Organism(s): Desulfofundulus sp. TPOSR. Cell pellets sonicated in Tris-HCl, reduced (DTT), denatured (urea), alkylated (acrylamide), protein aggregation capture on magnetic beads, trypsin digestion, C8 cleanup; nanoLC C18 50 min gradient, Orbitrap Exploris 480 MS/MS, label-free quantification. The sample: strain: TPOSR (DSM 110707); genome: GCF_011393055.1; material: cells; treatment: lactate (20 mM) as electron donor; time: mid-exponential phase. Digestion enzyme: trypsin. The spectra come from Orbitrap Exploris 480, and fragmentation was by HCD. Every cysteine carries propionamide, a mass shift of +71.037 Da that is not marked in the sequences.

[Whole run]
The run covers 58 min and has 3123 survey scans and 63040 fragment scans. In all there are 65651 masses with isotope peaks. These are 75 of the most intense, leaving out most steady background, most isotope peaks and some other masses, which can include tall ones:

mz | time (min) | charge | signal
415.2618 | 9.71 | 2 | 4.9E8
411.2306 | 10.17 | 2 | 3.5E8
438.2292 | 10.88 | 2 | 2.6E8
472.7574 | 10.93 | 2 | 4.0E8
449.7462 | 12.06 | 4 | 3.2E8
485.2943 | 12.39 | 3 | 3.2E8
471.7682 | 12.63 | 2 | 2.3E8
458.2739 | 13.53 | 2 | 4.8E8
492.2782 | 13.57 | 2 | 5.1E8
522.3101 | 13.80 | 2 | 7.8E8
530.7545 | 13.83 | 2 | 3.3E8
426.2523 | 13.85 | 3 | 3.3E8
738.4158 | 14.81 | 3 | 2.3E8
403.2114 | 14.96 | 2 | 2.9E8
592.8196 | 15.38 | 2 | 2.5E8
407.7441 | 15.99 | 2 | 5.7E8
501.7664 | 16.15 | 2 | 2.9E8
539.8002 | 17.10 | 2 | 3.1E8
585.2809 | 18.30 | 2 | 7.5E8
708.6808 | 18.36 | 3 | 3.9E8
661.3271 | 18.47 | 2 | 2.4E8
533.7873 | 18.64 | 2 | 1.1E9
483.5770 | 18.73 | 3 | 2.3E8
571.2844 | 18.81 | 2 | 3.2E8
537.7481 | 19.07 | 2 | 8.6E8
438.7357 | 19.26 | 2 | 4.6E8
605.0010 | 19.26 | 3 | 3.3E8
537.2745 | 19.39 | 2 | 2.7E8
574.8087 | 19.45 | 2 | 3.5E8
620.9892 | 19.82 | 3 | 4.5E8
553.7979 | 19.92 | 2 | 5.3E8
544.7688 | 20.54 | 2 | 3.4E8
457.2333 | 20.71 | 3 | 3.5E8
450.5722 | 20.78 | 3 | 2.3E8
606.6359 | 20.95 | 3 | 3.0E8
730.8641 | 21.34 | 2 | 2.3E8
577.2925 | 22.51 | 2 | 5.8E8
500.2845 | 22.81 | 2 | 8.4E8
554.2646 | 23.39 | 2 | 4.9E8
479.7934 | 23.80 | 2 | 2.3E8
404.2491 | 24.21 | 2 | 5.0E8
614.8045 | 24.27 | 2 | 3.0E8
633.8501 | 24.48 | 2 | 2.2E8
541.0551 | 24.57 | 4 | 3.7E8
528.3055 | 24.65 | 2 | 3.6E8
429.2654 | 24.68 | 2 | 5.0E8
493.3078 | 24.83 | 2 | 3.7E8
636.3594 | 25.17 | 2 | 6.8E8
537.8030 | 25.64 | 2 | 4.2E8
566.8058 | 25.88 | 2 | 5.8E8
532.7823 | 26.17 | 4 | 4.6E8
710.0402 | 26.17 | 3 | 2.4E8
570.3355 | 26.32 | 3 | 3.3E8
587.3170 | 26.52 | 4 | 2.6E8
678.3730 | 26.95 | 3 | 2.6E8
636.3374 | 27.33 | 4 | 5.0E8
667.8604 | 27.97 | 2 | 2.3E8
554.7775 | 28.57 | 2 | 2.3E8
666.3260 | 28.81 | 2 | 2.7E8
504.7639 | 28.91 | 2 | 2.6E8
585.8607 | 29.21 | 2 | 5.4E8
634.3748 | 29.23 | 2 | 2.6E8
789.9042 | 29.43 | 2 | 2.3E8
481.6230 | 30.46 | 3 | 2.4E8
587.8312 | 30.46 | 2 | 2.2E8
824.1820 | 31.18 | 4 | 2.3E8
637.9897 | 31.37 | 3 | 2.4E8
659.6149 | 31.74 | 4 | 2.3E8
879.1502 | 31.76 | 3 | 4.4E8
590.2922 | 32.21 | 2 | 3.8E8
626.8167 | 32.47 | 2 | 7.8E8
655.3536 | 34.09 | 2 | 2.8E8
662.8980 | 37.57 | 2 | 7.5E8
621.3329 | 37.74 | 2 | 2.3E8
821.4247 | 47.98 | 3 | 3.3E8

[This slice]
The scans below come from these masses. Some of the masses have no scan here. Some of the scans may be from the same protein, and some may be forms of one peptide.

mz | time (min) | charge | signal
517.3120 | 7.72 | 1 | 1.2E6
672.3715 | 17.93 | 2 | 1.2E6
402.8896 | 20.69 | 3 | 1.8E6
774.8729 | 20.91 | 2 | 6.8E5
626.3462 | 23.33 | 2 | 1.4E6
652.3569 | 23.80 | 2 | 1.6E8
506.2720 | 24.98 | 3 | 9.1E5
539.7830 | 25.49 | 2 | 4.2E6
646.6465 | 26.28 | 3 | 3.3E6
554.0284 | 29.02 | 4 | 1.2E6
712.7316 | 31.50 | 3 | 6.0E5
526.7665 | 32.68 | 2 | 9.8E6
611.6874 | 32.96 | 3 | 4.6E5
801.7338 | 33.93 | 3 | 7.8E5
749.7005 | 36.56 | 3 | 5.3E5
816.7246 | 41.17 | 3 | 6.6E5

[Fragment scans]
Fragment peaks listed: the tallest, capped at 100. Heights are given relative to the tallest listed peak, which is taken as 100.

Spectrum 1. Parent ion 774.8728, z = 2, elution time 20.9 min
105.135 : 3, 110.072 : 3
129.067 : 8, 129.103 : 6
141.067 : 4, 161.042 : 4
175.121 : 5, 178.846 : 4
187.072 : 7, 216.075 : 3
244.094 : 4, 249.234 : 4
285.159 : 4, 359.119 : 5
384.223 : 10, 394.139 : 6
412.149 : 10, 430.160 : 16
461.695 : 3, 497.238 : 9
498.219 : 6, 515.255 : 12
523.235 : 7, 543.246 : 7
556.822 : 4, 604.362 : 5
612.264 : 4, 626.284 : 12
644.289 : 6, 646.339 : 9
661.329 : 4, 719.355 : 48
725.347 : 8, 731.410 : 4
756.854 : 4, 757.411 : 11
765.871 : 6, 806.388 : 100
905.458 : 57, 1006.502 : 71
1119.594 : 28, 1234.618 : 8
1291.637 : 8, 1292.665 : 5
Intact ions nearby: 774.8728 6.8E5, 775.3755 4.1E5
Labelled peaks:
mz,ion
175.121,y1 +R
523.235,y4 +CSS
719.355,y6 +PV
806.388,y7 +S
905.458,y8 +V
1006.502,y9 +T
1119.594,y10 +L
1234.618,y11 +D
1291.637,y12 +G
129.067,b2 +AG
430.160,b5 +EGD
543.246,b6 +L
644.289,b7 +T
412.149,b5-H2O
626.284,b7-H2O
725.347,b8-H2O
765.871,p-H2O^2
187.072,int(GE)
244.094,int(GEG)
359.119,int(GEGD)
Candidate: AGEGDLTVSPVCSSR
Confidence in the match: very high
Close rivals: none

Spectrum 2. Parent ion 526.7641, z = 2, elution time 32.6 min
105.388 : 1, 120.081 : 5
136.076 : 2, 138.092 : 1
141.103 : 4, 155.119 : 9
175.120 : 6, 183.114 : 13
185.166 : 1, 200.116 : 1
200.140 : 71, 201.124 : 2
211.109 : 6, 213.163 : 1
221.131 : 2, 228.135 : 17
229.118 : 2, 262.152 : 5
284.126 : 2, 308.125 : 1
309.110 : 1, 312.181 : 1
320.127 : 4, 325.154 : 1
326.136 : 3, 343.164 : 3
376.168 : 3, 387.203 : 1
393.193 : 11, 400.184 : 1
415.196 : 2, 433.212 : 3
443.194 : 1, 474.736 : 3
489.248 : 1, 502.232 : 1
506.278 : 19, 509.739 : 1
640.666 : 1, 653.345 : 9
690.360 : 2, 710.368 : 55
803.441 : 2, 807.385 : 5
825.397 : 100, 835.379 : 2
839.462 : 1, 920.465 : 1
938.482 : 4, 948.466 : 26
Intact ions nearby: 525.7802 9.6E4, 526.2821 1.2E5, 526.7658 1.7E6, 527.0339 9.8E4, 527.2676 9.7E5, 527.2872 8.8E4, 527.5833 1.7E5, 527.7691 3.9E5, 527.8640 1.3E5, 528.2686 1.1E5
Labelled peaks:
mz,ion
175.120,y1 +R
262.152,y2 +S
393.193,y3 +M
506.278,y4 +L
653.345,y5 +F
710.368,y6 +G
825.397,y7 +D
938.482,y8 +L
228.135,b2 +NL
343.164,b3 +D
400.184,b4 +G
376.168,y3-NH3
489.248,y4-NH3
807.385,y7-H2O
920.465,y8-H2O
211.109,b2-NH3
325.154,b3-H2O
326.136,b3-NH3
200.140,a2
201.124,int(LD-CO)
229.118,int(LD)
320.127,int(DGF)
433.212,int(LDGF)
120.081,immonium F
Candidate: NLDGFLMSR
Confidence in the match: very high
Close rivals: none

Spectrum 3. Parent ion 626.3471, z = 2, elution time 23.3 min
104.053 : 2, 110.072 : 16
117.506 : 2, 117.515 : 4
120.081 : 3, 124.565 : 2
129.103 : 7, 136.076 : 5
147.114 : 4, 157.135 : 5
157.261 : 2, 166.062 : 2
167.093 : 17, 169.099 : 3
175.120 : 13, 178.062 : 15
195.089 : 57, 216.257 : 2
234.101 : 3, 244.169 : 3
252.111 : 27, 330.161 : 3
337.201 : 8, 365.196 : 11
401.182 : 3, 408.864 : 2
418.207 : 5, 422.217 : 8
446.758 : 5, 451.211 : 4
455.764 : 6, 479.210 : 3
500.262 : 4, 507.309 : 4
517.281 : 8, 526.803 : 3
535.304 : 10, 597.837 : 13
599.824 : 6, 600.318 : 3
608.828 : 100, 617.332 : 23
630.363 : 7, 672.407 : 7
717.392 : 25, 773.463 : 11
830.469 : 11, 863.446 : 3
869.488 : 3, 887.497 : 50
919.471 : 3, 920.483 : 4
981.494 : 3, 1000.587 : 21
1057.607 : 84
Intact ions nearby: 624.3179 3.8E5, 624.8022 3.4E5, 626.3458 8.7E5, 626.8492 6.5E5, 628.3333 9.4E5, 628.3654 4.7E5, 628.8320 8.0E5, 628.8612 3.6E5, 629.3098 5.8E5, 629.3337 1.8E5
Labelled peaks:
mz,ion
175.120,y1 +R
418.207,y3 +NE
517.281,y4 +V
630.363,y5 +I
717.392,y6 +S
830.469,y7 +L
887.497,y8 +G
1000.587,y9 +L
1057.607,y10 +G
597.837,y11^2 +H
195.089,b2 +GH
252.111,b3 +G
365.196,b4 +L
422.217,b5 +G
535.304,b6 +L
401.182,y3-NH3
869.488,y8-H2O
234.101,b3-H2O
167.093,a2
337.201,a4
507.309,a6
110.072,immonium H
Candidate: GHGLGLSIVNER
Confidence in the match: moderate
Close rivals: GHGLGLSLVNER [very low]

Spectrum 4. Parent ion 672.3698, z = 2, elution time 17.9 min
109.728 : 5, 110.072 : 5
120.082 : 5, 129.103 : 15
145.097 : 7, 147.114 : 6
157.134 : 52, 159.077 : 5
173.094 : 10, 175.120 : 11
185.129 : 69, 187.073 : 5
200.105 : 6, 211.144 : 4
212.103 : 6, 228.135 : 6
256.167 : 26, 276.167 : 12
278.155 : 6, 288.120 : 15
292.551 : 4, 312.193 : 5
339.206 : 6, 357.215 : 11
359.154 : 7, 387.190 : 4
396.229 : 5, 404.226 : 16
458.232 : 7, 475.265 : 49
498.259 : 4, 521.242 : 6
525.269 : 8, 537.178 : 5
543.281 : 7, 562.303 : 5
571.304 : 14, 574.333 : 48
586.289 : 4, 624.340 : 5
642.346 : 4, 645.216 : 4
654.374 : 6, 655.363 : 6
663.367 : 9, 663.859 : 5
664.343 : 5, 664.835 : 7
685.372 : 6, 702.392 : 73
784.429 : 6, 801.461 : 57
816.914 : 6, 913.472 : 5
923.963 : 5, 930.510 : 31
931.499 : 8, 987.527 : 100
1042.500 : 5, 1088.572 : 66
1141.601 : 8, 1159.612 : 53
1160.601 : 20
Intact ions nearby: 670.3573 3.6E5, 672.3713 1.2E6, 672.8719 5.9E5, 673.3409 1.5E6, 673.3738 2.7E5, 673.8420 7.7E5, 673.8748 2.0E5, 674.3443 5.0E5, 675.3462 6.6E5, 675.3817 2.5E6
Labelled peaks:
mz,ion
175.120,y1 +R
276.167,y2 +T
404.226,y3 +Q
475.265,y4 +A
574.333,y5 +V
702.392,y6 +Q
801.461,y7 +V
930.510,y8 +E
987.527,y9 +G
1088.572,y10 +T
1159.612,y11 +A
185.129,b2 +AL
256.167,b3 +A
357.215,b4 +T
543.281,b6 +GE
642.346,b7 +V
685.372,y6-NH3
784.429,y7-NH3
913.472,y8-NH3
1141.601,y11-H2O
571.304,y11-H2O^2
339.206,b4-H2O
396.229,b5-H2O
525.269,b6-H2O
624.340,b7-H2O
157.134,a2
663.367,p-H2O^2
663.859,p-NH3^2
145.097,int(AT-CO)
159.077,int(TG)
173.094,int(AT)
187.073,int(GE)
200.105,int(AQ)
228.135,int(VQ)
288.120,int(TGE)
387.190,int(TGEV)
Candidate: ALATGEVQVAQTR
Confidence in the match: very high
Close rivals: none

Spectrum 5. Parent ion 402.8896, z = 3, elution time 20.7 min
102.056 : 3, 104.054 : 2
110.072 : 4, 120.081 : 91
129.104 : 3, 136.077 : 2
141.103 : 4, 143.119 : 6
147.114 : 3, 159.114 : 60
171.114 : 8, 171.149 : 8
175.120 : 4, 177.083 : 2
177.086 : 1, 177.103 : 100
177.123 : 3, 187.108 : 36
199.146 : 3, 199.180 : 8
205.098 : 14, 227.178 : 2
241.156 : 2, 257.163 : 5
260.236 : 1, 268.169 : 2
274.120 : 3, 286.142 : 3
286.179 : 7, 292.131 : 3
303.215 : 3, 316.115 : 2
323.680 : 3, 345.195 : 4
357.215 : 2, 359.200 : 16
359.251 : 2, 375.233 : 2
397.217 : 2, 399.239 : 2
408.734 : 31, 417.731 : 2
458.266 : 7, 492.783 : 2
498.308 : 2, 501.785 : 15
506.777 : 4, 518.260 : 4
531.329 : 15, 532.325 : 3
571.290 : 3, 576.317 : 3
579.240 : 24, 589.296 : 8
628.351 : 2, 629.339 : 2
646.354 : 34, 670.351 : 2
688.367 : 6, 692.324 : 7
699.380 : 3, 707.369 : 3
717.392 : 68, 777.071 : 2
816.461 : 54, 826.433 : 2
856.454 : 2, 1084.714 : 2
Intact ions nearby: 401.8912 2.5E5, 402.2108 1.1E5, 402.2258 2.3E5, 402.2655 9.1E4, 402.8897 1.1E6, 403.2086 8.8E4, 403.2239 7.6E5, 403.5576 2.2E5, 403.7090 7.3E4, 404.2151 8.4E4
Labelled peaks:
mz,ion
147.114,y1 +K
303.215,y2 +R
531.329,y4 +EV
646.354,y5 +N[+0.9840]
323.680,y5^2
717.392,y6 +A
359.200,y6^2
816.461,y7 +V
408.734,y7^2
458.266,y8^2 +V
501.785,y9^2 +S
205.098,b2 +GF
292.131,b3 +S
129.104,y1-H2O
257.163,y4-H2O^2
628.351,y5-H2O
699.380,y6-H2O
492.783,y9-H2O^2
274.120,b3-H2O
177.103,a2
397.217,p-NH3^3
143.119,int(VA-CO)
159.114,int(SV-CO)
171.114,int(VA)
171.149,int(VV-CO)
187.108,int(SV)
199.146,int(VV)
268.169,int(SVV-H2O)
286.142,int(VAN[+0.9840])
286.179,int(SVV)
316.115,int(AN[+0.9840]E)
357.215,int(SVVA)
102.056,immonium E
120.081,immonium F
Candidate: GFSVVAN[+0.9840]EVRK
Confidence in the match: very high
Close rivals: none

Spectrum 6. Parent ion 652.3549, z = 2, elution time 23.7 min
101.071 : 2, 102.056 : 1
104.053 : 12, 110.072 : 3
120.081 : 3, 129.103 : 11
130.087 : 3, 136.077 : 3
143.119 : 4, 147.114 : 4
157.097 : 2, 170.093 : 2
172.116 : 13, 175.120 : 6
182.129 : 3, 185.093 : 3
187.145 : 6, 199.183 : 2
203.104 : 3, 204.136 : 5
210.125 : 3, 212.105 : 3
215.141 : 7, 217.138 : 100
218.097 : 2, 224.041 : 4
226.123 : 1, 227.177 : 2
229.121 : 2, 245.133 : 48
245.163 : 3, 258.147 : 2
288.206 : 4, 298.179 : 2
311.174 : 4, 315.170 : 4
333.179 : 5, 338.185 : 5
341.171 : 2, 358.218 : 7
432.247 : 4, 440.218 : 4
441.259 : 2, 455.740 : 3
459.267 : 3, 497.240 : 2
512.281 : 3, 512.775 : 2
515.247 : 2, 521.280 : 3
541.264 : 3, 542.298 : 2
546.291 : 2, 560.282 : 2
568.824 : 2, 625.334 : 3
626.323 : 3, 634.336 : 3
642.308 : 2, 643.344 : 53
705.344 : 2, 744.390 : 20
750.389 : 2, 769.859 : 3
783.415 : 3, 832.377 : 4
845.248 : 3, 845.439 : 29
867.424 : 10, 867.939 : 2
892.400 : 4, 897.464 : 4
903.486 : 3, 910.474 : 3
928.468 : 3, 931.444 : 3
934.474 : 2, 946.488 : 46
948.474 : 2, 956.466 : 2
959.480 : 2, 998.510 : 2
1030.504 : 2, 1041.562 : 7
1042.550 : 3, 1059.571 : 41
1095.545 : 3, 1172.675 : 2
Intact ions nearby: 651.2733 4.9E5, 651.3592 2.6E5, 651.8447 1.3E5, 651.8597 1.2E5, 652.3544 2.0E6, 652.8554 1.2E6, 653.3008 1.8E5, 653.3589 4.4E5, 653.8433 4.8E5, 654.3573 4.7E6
Labelled peaks:
mz,ion
147.114,y1 +K
204.136,y2 +G
333.179,y3 +E
432.247,y4 +V
546.291,y5 +N
643.344,y6 +P
744.390,y7 +T
845.439,y8 +T
946.488,y9 +T
1059.571,y10 +L
245.133,b2 +MI
358.218,b3 +L
459.267,b4 +T
129.103,y1-H2O
130.087,y1-NH3
315.170,y3-H2O
625.334,y6-H2O
626.323,y6-NH3
928.468,y9-H2O
1041.562,y10-H2O
1042.550,y10-NH3
521.280,y10-H2O^2
441.259,b4-H2O
542.298,b5-H2O
217.138,a2
185.093,int(TT-H2O)
187.145,int(LT-CO)
199.183,int(IL-CO)
203.104,int(TT)
212.105,int(PN)
215.141,int(LT)
227.177,int(IL)
229.121,int(VE)
311.174,int(PNV)
440.218,int(PNVE)
497.240,int(PNVEG)
102.056,immonium E
104.053,immonium M
Candidate: MILTTTPNVEGK
Confidence in the match: very high
Close rivals: none

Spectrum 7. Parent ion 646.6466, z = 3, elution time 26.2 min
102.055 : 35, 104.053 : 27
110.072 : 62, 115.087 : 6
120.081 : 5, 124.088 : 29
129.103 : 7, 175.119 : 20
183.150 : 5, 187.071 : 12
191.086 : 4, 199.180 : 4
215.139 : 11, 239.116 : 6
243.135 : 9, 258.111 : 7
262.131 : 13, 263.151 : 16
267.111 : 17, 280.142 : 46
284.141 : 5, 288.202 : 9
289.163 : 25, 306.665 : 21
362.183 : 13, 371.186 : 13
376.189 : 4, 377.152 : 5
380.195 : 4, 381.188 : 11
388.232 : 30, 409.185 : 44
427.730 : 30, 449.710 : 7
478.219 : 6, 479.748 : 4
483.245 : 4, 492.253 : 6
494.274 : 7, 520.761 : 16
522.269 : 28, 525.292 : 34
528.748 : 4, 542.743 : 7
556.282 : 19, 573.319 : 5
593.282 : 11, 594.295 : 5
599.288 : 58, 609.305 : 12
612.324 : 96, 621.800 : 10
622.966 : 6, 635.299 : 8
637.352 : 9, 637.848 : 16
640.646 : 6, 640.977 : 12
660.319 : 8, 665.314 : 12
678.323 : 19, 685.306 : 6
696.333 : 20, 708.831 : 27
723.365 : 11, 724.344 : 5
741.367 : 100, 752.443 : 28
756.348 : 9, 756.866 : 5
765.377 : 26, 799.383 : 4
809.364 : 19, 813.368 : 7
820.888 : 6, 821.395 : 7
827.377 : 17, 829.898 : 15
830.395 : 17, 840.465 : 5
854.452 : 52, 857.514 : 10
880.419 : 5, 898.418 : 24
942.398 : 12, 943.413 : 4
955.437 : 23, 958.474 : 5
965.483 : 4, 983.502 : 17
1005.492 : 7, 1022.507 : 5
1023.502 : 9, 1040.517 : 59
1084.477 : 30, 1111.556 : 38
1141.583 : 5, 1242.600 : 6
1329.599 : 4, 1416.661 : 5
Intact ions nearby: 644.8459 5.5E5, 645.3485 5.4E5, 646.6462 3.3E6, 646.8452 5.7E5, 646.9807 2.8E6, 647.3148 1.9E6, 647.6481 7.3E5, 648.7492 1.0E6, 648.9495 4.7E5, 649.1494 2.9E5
Labelled peaks:
mz,ion
175.119,y1 +R
289.163,y2 +N
388.232,y3 +V
525.292,y4 +H
263.151,y4^2
612.324,y5 +S
306.665,y5^2
741.367,y6 +E
371.186,y6^2
854.452,y7 +L
427.730,y7^2
983.502,y8 +E
492.253,y8^2
1040.517,y9 +G
520.761,y9^2
1111.556,y10 +A
556.282,y10^2
1242.600,y11 +M
621.800,y11^2
665.314,y12^2 +S
1416.661,y13 +S
708.831,y13^2
765.377,y14^2 +L
829.898,y15^2 +E
622.966,y17^3 +AH
280.142,b3 +AAH
409.185,b4 +E
522.269,b5 +L
609.305,b6 +S
696.333,b7 +S
827.377,b8 +M
898.418,b9 +A
449.710,b9^2
955.437,b10 +G
478.219,b10^2
1084.477,b11 +E
542.743,b11^2
599.288,b12^2 +L
724.344,y6-NH3
362.183,y6-H2O^2
965.483,y8-H2O
483.245,y8-H2O^2
1022.507,y9-H2O
756.866,y14-NH3^2
820.888,y15-H2O^2
262.131,b3-H2O
678.323,b7-H2O
809.364,b8-H2O
115.087,a2
381.188,a4
494.274,a5
799.383,a8
640.646,p-H2O^3
640.977,p-NH3^3
187.071,int(GE)
215.139,int(EL-CO)
239.116,int(HE-CO)
243.135,int(EL)
258.111,int(AGE)
267.111,int(HE)
377.152,int(SSMA)
380.195,int(HEL)
102.055,immonium E
104.053,immonium M
110.072,immonium H
821.395,y15-H2O^2 iso1
830.395,y15^2 iso1
Candidate: AAHELSSMAGELESHVNR
Confidence in the match: very high
Close rivals: none

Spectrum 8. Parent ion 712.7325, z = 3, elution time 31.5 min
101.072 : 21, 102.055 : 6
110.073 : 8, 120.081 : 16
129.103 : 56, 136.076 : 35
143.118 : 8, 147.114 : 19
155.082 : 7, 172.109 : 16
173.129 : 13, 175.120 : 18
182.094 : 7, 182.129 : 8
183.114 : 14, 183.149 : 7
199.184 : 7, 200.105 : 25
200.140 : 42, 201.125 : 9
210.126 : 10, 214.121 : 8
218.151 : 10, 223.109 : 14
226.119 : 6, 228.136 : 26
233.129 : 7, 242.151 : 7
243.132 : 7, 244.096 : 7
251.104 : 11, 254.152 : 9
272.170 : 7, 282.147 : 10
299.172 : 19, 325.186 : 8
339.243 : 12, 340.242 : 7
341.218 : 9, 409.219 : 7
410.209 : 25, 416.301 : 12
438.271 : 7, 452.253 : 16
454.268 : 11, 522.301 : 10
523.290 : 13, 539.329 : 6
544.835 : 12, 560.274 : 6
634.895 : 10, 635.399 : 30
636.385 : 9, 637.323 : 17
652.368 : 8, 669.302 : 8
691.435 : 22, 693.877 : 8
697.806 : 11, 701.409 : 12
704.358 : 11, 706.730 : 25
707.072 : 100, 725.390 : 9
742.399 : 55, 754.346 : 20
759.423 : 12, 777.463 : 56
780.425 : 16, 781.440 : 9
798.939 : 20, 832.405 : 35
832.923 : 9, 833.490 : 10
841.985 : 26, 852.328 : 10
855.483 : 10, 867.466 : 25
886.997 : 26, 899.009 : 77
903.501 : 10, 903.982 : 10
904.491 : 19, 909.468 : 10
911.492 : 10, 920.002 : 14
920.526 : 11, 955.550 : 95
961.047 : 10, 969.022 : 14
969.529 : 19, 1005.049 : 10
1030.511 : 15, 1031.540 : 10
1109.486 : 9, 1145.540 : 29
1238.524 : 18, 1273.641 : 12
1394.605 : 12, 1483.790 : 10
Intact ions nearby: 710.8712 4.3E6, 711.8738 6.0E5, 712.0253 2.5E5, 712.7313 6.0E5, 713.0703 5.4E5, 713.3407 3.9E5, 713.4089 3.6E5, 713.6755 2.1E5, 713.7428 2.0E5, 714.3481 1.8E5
Labelled peaks:
mz,ion
147.114,y1 +K
218.151,y2 +A
452.253,y4 +AY
652.368,y6 +TV
780.425,y8 +GA
867.466,y9 +S
1030.511,y10 +Y
1145.540,y11 +D
1273.641,y12 +K
637.323,y12^2
693.877,y13^2 +L
1483.790,y14 +P
742.399,y14^2
798.939,y15^2 +L
855.483,y16^2 +L
969.022,y18^2 +VQ
200.105,b2 +QA
299.172,b3 +V
129.103,y1-H2O
200.140,y2-H2O
201.125,y2-NH3
182.094,b2-H2O
282.147,b3-NH3
409.219,b4-H2O
410.209,b4-NH3
522.301,b5-H2O
523.290,b5-NH3
635.399,b6-H2O
544.835,b10-H2O^2
101.072,a1
172.109,a2
706.730,p-H2O^3
339.243,int(PLK)
341.218,int(VQL)
454.268,int(PLKD)
136.076,immonium Y
969.529,y18^2 iso1
Candidate: QAVQLLPLKDYSGATVAYAK
Confidence in the match: very high
Close rivals: none

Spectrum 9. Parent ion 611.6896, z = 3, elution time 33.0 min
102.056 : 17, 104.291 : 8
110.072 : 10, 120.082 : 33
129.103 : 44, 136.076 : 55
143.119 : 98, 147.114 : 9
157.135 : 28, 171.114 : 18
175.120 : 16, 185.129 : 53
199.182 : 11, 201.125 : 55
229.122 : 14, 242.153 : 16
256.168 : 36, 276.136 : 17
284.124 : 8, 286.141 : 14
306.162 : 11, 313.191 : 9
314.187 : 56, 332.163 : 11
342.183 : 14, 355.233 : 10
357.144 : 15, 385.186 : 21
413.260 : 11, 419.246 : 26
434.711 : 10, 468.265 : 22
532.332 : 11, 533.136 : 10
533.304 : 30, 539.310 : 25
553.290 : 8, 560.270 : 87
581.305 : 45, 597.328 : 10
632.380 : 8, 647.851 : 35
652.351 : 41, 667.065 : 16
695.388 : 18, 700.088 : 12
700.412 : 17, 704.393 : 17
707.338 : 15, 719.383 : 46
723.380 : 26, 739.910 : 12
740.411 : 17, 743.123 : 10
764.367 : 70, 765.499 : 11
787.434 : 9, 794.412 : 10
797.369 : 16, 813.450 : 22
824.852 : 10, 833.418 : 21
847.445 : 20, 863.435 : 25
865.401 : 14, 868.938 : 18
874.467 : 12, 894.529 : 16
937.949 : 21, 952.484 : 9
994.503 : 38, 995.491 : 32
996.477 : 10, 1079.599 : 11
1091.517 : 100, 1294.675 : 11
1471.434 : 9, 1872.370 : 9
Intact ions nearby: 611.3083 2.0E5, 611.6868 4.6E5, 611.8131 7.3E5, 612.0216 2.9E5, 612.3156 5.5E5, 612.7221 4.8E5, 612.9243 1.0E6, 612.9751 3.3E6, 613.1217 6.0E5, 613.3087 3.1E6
Labelled peaks:
mz,ion
175.120,y1 +R
468.265,y4 +HVG
539.310,y5 +A
894.529,y8 +EIL
1079.599,y10 +GQ
597.328,y11^2 +N
1294.675,y12 +T
647.851,y12^2
704.393,y13^2 +I
739.910,y14^2 +A
185.129,b2 +LA
256.168,b3 +A
355.233,b4 +V
314.187,y3-NH3
695.388,y13-H2O^2
157.135,a2
242.153,int(AAV)
313.191,int(AAVA)
102.056,immonium E
110.072,immonium H
740.411,y14^2 iso1
Candidate: LAAVAITNGQEILAHVGR
Confidence in the match: high
Close rivals: none

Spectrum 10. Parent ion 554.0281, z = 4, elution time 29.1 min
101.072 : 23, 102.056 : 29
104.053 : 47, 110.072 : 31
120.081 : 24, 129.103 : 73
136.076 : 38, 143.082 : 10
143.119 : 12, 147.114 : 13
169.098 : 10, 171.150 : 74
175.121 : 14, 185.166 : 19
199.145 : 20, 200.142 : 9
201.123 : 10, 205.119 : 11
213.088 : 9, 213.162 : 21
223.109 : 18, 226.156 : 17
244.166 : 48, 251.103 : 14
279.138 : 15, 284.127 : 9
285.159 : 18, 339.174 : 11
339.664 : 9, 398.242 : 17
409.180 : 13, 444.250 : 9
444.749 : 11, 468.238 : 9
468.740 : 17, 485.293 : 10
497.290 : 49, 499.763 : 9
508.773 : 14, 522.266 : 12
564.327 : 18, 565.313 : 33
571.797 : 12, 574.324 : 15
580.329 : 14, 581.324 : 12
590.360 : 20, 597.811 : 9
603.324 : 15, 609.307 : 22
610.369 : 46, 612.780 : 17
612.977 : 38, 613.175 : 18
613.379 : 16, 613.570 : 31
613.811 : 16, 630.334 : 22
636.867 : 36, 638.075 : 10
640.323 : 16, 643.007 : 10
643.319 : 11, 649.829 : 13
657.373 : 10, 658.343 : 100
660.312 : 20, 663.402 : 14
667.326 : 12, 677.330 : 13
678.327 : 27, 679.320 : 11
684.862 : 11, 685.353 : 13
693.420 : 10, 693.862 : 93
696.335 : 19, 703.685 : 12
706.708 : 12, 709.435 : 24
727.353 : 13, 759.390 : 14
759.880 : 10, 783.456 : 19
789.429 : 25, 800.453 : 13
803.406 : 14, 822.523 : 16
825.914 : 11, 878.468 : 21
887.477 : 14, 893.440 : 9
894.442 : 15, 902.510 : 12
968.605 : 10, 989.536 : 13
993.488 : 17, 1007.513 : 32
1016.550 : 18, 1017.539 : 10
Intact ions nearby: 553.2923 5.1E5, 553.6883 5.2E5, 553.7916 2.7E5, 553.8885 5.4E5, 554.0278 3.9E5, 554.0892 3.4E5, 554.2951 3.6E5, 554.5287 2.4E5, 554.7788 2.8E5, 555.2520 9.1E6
Against scan 7, this peptide measures about 275.17 Da heavier. The peaks in common include that scan's b4, b5, b6 and b7. Shifted by that mass, divided by the ion's charge: that scan's y2 to 564.327 (y4 here), y3 to 663.402 (y5 here), y4 to 800.453 (y6 here), y5 to 887.477 (y7 here), y5^2 to 444.250 (y7^2 here).
Labelled peaks:
mz,ion
147.114,y1 +K
564.327,y4 +NRF
663.402,y5 +V
800.453,y6 +H
887.477,y7 +S
444.250,y7^2
508.773,y8^2 +E
565.313,y9^2 +L
658.343,y11^2 +GE
693.862,y12^2 +A
759.390,y13^2 +M
143.082,b2 +AA
409.180,b4 +HE
522.266,b5 +L
609.307,b6 +S
696.335,b7 +S
129.103,y1-H2O
499.763,y8-H2O^2
649.829,y11-NH3^2
684.862,y12-H2O^2
685.353,y12-NH3^2
894.442,y16-NH3^2
678.327,b7-H2O
339.664,b7-H2O^2
102.056,immonium E
104.053,immonium M
110.072,immonium H
120.081,immonium F
Candidate: AAHELSSMAGELESHVNRFK
Confidence in the match: very high
Close rivals: none

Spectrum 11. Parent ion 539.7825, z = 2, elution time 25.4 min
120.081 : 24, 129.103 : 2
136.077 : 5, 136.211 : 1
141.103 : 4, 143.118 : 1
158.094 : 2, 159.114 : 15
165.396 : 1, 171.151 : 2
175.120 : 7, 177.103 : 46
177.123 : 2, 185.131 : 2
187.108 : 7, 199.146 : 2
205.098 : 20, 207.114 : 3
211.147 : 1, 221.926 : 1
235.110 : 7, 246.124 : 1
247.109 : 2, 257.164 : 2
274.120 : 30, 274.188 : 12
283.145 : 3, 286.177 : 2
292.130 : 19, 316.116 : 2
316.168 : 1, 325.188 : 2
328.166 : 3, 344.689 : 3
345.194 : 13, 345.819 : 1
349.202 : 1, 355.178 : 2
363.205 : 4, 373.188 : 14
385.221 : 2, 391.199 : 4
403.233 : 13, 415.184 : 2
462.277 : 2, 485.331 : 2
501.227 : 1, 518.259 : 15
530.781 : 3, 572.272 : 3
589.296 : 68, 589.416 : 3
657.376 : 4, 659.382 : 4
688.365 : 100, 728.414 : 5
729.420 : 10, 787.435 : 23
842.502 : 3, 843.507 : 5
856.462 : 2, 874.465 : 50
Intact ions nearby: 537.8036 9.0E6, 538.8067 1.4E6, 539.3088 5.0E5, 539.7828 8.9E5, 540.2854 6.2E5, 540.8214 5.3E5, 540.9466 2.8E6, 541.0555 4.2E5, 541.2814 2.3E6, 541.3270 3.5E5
Relative to scan 5, the neutral mass is about 128.10 Da lighter. Recurring here: scan 5's b2 and b3. Moved by the same mass: scan 5's y2 to 175.120 (y1 here), y4 to 403.233 (y3 here), y5 to 518.259 (y4 here), y6 to 589.296 (y5 here), y7 to 688.365 (y6 here).
Labelled peaks:
mz,ion
175.120,y1 +R
274.188,y2 +V
403.233,y3 +E
518.259,y4 +N[+0.9840]
589.296,y5 +A
688.365,y6 +V
344.689,y6^2
787.435,y7 +V
874.465,y8 +S
205.098,b2 +GF
292.130,b3 +S
391.199,b4 +V
158.094,y1-NH3
257.164,y2-NH3
385.221,y3-H2O
501.227,y4-NH3
572.272,y5-NH3
856.462,y8-H2O
274.120,b3-H2O
373.188,b4-H2O
177.103,a2
363.205,a4
530.781,p-H2O^2
159.114,int(SV-CO)
171.151,int(VV-CO)
187.108,int(SV)
199.146,int(VV)
207.114,int(FS-CO)
235.110,int(FS)
286.177,int(SVV)
316.116,int(AN[+0.9840]E)
415.184,int(VAN[+0.9840]E)
120.081,immonium F
Candidate: GFSVVAN[+0.9840]EVR
Confidence in the match: very high
Close rivals: none

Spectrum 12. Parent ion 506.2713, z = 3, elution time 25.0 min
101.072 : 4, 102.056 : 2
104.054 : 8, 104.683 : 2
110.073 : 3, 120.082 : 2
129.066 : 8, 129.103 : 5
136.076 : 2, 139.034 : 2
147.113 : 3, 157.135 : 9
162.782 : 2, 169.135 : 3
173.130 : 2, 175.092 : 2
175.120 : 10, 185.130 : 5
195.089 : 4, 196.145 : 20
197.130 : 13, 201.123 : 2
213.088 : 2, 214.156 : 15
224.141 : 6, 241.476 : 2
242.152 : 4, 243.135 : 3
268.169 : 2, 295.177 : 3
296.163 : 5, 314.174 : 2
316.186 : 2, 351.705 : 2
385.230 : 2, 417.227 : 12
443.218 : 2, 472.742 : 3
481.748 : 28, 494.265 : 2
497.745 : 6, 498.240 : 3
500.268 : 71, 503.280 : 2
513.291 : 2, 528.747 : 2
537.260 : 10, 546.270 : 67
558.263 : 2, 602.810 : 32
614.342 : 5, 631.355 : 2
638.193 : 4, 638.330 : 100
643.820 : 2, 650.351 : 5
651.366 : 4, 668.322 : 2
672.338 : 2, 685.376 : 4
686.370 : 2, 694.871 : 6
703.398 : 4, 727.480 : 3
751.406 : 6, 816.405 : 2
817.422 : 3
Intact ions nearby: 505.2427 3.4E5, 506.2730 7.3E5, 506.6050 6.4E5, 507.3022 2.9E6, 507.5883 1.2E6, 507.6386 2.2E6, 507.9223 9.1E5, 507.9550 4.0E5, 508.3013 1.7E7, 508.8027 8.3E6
Labelled peaks:
mz,ion
175.120,y1 +R
316.186,y5^2
351.705,y6^2 +A
417.227,y7^2 +M
481.748,y8^2 +E
546.270,y9^2 +E
602.810,y10^2 +L
638.330,y11^2 +A
694.871,y12^2 +I
242.152,b2 +QI
385.230,y3-NH3
513.291,y4-NH3
614.342,y5-NH3
685.376,y6-NH3
472.742,y8-H2O^2
537.260,y9-H2O^2
224.141,b2-H2O
295.177,b3-H2O
296.163,b3-NH3
101.072,a1
214.156,a2
500.268,p-H2O^3
157.135,int(IA-CO)
185.130,int(IA)
243.135,int(LE)
314.174,int(ALE)
443.218,int(ALEE)
102.056,immonium E
104.054,immonium M
Candidate: QIALEEMATQARR
Confidence in the match: very high
Close rivals: none

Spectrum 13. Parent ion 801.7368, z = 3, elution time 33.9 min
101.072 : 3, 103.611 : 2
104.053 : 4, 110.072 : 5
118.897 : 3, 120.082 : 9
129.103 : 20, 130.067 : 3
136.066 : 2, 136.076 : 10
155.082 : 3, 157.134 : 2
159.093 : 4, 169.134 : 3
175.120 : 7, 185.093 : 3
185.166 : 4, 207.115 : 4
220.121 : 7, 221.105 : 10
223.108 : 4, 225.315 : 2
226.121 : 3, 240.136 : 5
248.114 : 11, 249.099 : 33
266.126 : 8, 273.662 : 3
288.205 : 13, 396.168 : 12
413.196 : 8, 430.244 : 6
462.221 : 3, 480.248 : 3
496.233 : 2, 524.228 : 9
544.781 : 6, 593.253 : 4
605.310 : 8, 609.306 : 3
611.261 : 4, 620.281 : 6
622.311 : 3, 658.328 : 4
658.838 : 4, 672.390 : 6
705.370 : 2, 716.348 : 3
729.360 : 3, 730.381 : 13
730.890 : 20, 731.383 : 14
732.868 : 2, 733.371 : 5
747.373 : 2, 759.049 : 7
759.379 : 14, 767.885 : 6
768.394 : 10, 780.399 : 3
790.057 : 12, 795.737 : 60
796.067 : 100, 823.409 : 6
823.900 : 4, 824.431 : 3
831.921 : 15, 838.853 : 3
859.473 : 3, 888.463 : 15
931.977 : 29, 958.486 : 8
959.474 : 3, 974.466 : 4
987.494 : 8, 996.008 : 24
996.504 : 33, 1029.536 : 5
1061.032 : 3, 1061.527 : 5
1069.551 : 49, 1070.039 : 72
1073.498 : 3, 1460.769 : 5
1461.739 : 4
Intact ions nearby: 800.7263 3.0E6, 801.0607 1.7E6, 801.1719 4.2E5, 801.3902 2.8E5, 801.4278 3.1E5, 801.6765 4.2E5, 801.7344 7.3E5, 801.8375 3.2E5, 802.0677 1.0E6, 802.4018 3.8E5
Labelled peaks:
mz,ion
175.120,y1 +R
273.662,y4^2 +TNR
859.473,y7 +LAE
430.244,y7^2
544.781,y9^2 +ND
609.306,y10^2 +E
658.838,y11^2 +V
767.885,y13^2 +AF
831.921,y14^2 +Q
888.463,y15^2 +I
931.977,y16^2 +S
996.008,y17^2 +Q
1069.551,y18^2 +F
759.049,y19^3 +H
266.126,b2 +QH
413.196,b3 +F
658.328,b11^2
759.379,y13-NH3^2
823.409,y14-NH3^2
987.494,y17-NH3^2
1061.032,y18-NH3^2
248.114,b2-H2O
249.099,b2-NH3
396.168,b3-NH3
524.228,b4-NH3
611.261,b5-NH3
462.221,b8-NH3^2
101.072,a1
795.737,p-H2O^3
796.067,p-NH3^3
110.072,immonium H
120.082,immonium F
996.504,y17^2 iso1
1061.527,y18-NH3^2 iso1
Candidate: QHFQSIQAFVENDLAETNRR
Confidence in the match: very high
Close rivals: none

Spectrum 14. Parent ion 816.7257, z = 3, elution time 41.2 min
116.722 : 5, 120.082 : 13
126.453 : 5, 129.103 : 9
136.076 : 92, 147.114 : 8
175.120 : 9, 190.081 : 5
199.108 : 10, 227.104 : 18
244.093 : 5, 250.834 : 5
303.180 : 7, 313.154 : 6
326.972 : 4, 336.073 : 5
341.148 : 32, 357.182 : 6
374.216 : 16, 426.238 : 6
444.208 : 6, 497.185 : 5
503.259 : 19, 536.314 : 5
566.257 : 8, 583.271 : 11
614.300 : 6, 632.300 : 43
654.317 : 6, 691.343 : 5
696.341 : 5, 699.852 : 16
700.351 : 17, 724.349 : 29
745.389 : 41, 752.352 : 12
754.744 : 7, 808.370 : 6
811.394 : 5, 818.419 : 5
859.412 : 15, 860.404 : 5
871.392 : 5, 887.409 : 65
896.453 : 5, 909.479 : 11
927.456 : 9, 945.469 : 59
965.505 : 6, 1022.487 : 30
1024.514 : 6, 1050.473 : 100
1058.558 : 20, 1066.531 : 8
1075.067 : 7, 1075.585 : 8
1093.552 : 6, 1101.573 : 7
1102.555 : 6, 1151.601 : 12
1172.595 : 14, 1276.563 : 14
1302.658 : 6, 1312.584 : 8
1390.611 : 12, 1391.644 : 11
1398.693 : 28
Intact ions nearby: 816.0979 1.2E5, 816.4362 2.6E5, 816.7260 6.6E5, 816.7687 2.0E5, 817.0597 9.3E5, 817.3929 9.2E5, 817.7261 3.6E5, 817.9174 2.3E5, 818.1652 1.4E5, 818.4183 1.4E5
Labelled peaks:
mz,ion
175.120,y1 +R
303.180,y3 +GA
374.216,y4 +A
503.259,y5 +E
632.300,y6 +E
745.389,y7 +L
945.469,y9 +EA
1058.558,y10 +L
1172.595,y11 +N
1398.693,y13 +PE
699.852,y13^2
724.349,b6
887.409,b7 +Y
444.208,b7^2
1050.473,b8 +Y
1276.563,b10 +PE
1390.611,b11 +N
752.352,b12^2 +L
927.456,y9-H2O
691.343,y13-NH3^2
859.412,a7
199.108,int(PE-CO)
227.104,int(PE)
244.093,int(EN)
341.148,int(PEN)
583.271,int(PENLE)
120.082,immonium F
136.076,immonium Y
700.351,y13^2 iso1
Candidate: DRAFSFYYPENLEALEEAGAR
Confidence in the match: very high
Close rivals: none

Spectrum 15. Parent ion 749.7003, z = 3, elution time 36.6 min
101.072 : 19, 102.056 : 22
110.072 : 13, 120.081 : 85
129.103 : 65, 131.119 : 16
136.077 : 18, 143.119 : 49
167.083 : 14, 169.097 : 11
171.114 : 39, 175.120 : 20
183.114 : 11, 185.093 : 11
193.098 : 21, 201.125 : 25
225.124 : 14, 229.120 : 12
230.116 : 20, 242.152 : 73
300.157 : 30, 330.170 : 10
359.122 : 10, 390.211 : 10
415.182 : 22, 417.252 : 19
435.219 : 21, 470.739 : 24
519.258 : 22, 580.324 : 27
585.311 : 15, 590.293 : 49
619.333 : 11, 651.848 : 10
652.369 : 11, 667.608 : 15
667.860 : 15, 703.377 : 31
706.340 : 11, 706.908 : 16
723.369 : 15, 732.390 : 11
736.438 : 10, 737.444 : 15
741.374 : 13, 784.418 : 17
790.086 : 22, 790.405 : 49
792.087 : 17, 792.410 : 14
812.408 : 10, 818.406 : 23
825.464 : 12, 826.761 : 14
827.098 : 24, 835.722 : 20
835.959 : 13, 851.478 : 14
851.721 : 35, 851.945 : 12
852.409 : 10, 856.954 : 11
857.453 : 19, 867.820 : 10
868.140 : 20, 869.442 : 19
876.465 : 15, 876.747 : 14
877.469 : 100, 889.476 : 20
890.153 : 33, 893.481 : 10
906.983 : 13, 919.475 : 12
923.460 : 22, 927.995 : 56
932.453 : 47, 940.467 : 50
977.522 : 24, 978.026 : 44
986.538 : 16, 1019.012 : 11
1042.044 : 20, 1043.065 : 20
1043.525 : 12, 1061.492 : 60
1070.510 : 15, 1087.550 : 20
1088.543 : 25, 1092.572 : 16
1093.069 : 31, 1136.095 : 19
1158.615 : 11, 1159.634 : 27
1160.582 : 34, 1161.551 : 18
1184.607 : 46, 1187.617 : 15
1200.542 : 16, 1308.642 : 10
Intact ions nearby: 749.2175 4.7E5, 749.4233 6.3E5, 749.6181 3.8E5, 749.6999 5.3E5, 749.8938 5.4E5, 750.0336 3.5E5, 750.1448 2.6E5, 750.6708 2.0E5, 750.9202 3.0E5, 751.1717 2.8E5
Labelled peaks:
mz,ion
175.120,y1 +R
390.211,y3 +TN
519.258,y4 +E
590.293,y5 +A
703.377,y6 +L
818.406,y7 +D
932.453,y8 +N
1061.492,y9 +E
741.374,b6
869.442,b7 +Q
435.219,b7^2
940.467,b8 +A
470.739,b8^2
1087.550,b9 +F
723.369,b6-H2O
852.409,b7-NH3
1070.510,b9-NH3
706.340,b12-H2O^2
101.072,a1
300.157,int(DLA)
359.122,int(END)
102.056,immonium E
110.072,immonium H
120.081,immonium F
Candidate: QHFQSIQAFVENDLAETNR
Confidence in the match: very high
Close rivals: none

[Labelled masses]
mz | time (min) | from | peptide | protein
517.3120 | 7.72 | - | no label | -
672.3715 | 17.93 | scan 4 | ALATGEVQVAQTR | histidine kinase (A0A6N7IWH0)
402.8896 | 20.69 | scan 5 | GFSVVAN[+0.9840]EVRK | Methyl-accepting chemotaxis protein (A0A1M6AH07)
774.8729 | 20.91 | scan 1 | AGEGDLTVSPVCSSR | Methyl-accepting chemotaxis protein (A0A1M6AH07)
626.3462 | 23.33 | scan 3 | GHGLGLSIVNER (I or L uncertain) | histidine kinase (A0A6N7IWH0)
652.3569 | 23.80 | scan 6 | MILTTTPNVEGK | UPF0145 protein SAMN02745219_00962 (A0A1M6DLC1)
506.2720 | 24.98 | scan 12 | QIALEEMATQARR | UPF0145 protein SAMN02745219_00962 (A0A1M6DLC1)
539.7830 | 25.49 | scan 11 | GFSVVAN[+0.9840]EVR | Methyl-accepting chemotaxis protein (A0A1M6AH07)
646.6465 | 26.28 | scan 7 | AAHELSSMAGELESHVNR | Methyl-accepting chemotaxis protein (A0A1M6AH07)
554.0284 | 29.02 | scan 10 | AAHELSSMAGELESHVNRFK | Methyl-accepting chemotaxis protein (A0A1M6AH07)
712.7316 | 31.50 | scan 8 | QAVQLLPLKDYSGATVAYAK | Methyl-accepting chemotaxis protein (A0A1M6AH07)
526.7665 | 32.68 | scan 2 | NLDGFLMSR | cbiA
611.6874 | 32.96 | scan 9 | LAAVAITNGQEILAHVGR | histidine kinase (A0A6N7IWH0)
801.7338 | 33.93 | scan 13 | QHFQSIQAFVENDLAETNRR | Methyl-accepting chemotaxis protein (A0A1M6AH07)
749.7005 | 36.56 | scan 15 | QHFQSIQAFVENDLAETNR | Methyl-accepting chemotaxis protein (A0A1M6AH07)
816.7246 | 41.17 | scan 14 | DRAFSFYYPENLEALEEAGAR | cbiA

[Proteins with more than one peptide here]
- Scans 1, 5, 7, 8, 10, 11, 13 and 15: 8 peptides of Methyl-accepting chemotaxis protein (SAMN02745219_00141, A0A1M6AH07, Desulfofundulus thermosubterraneus). These scans cover residues 45-64, 253-272, 327-341, 497-507 and 606-625 of its 627 residues.
- Scans 2 and 14: 2 peptides of Cobyrinate a,c-diamide synthase (cbiA, A0A1M6DAQ9, Desulfofundulus thermosubterraneus). These scans cover residues 64-72 and 262-282 of its 469 residues.
- Scans 3, 4 and 9: 3 peptides of histidine kinase (GFC01_14815, A0A6N7IWH0, Desulfofundulus thermobenzoicus). These scans cover residues 156-173, 192-204 and 435-446 of its 492 residues.
- Scans 6 and 12: 2 peptides of UPF0145 protein SAMN02745219_00962 (SAMN02745219_00962, A0A1M6DLC1, Desulfofundulus thermosubterraneus). These scans cover residues 1-12 and 59-71 of its 104 residues.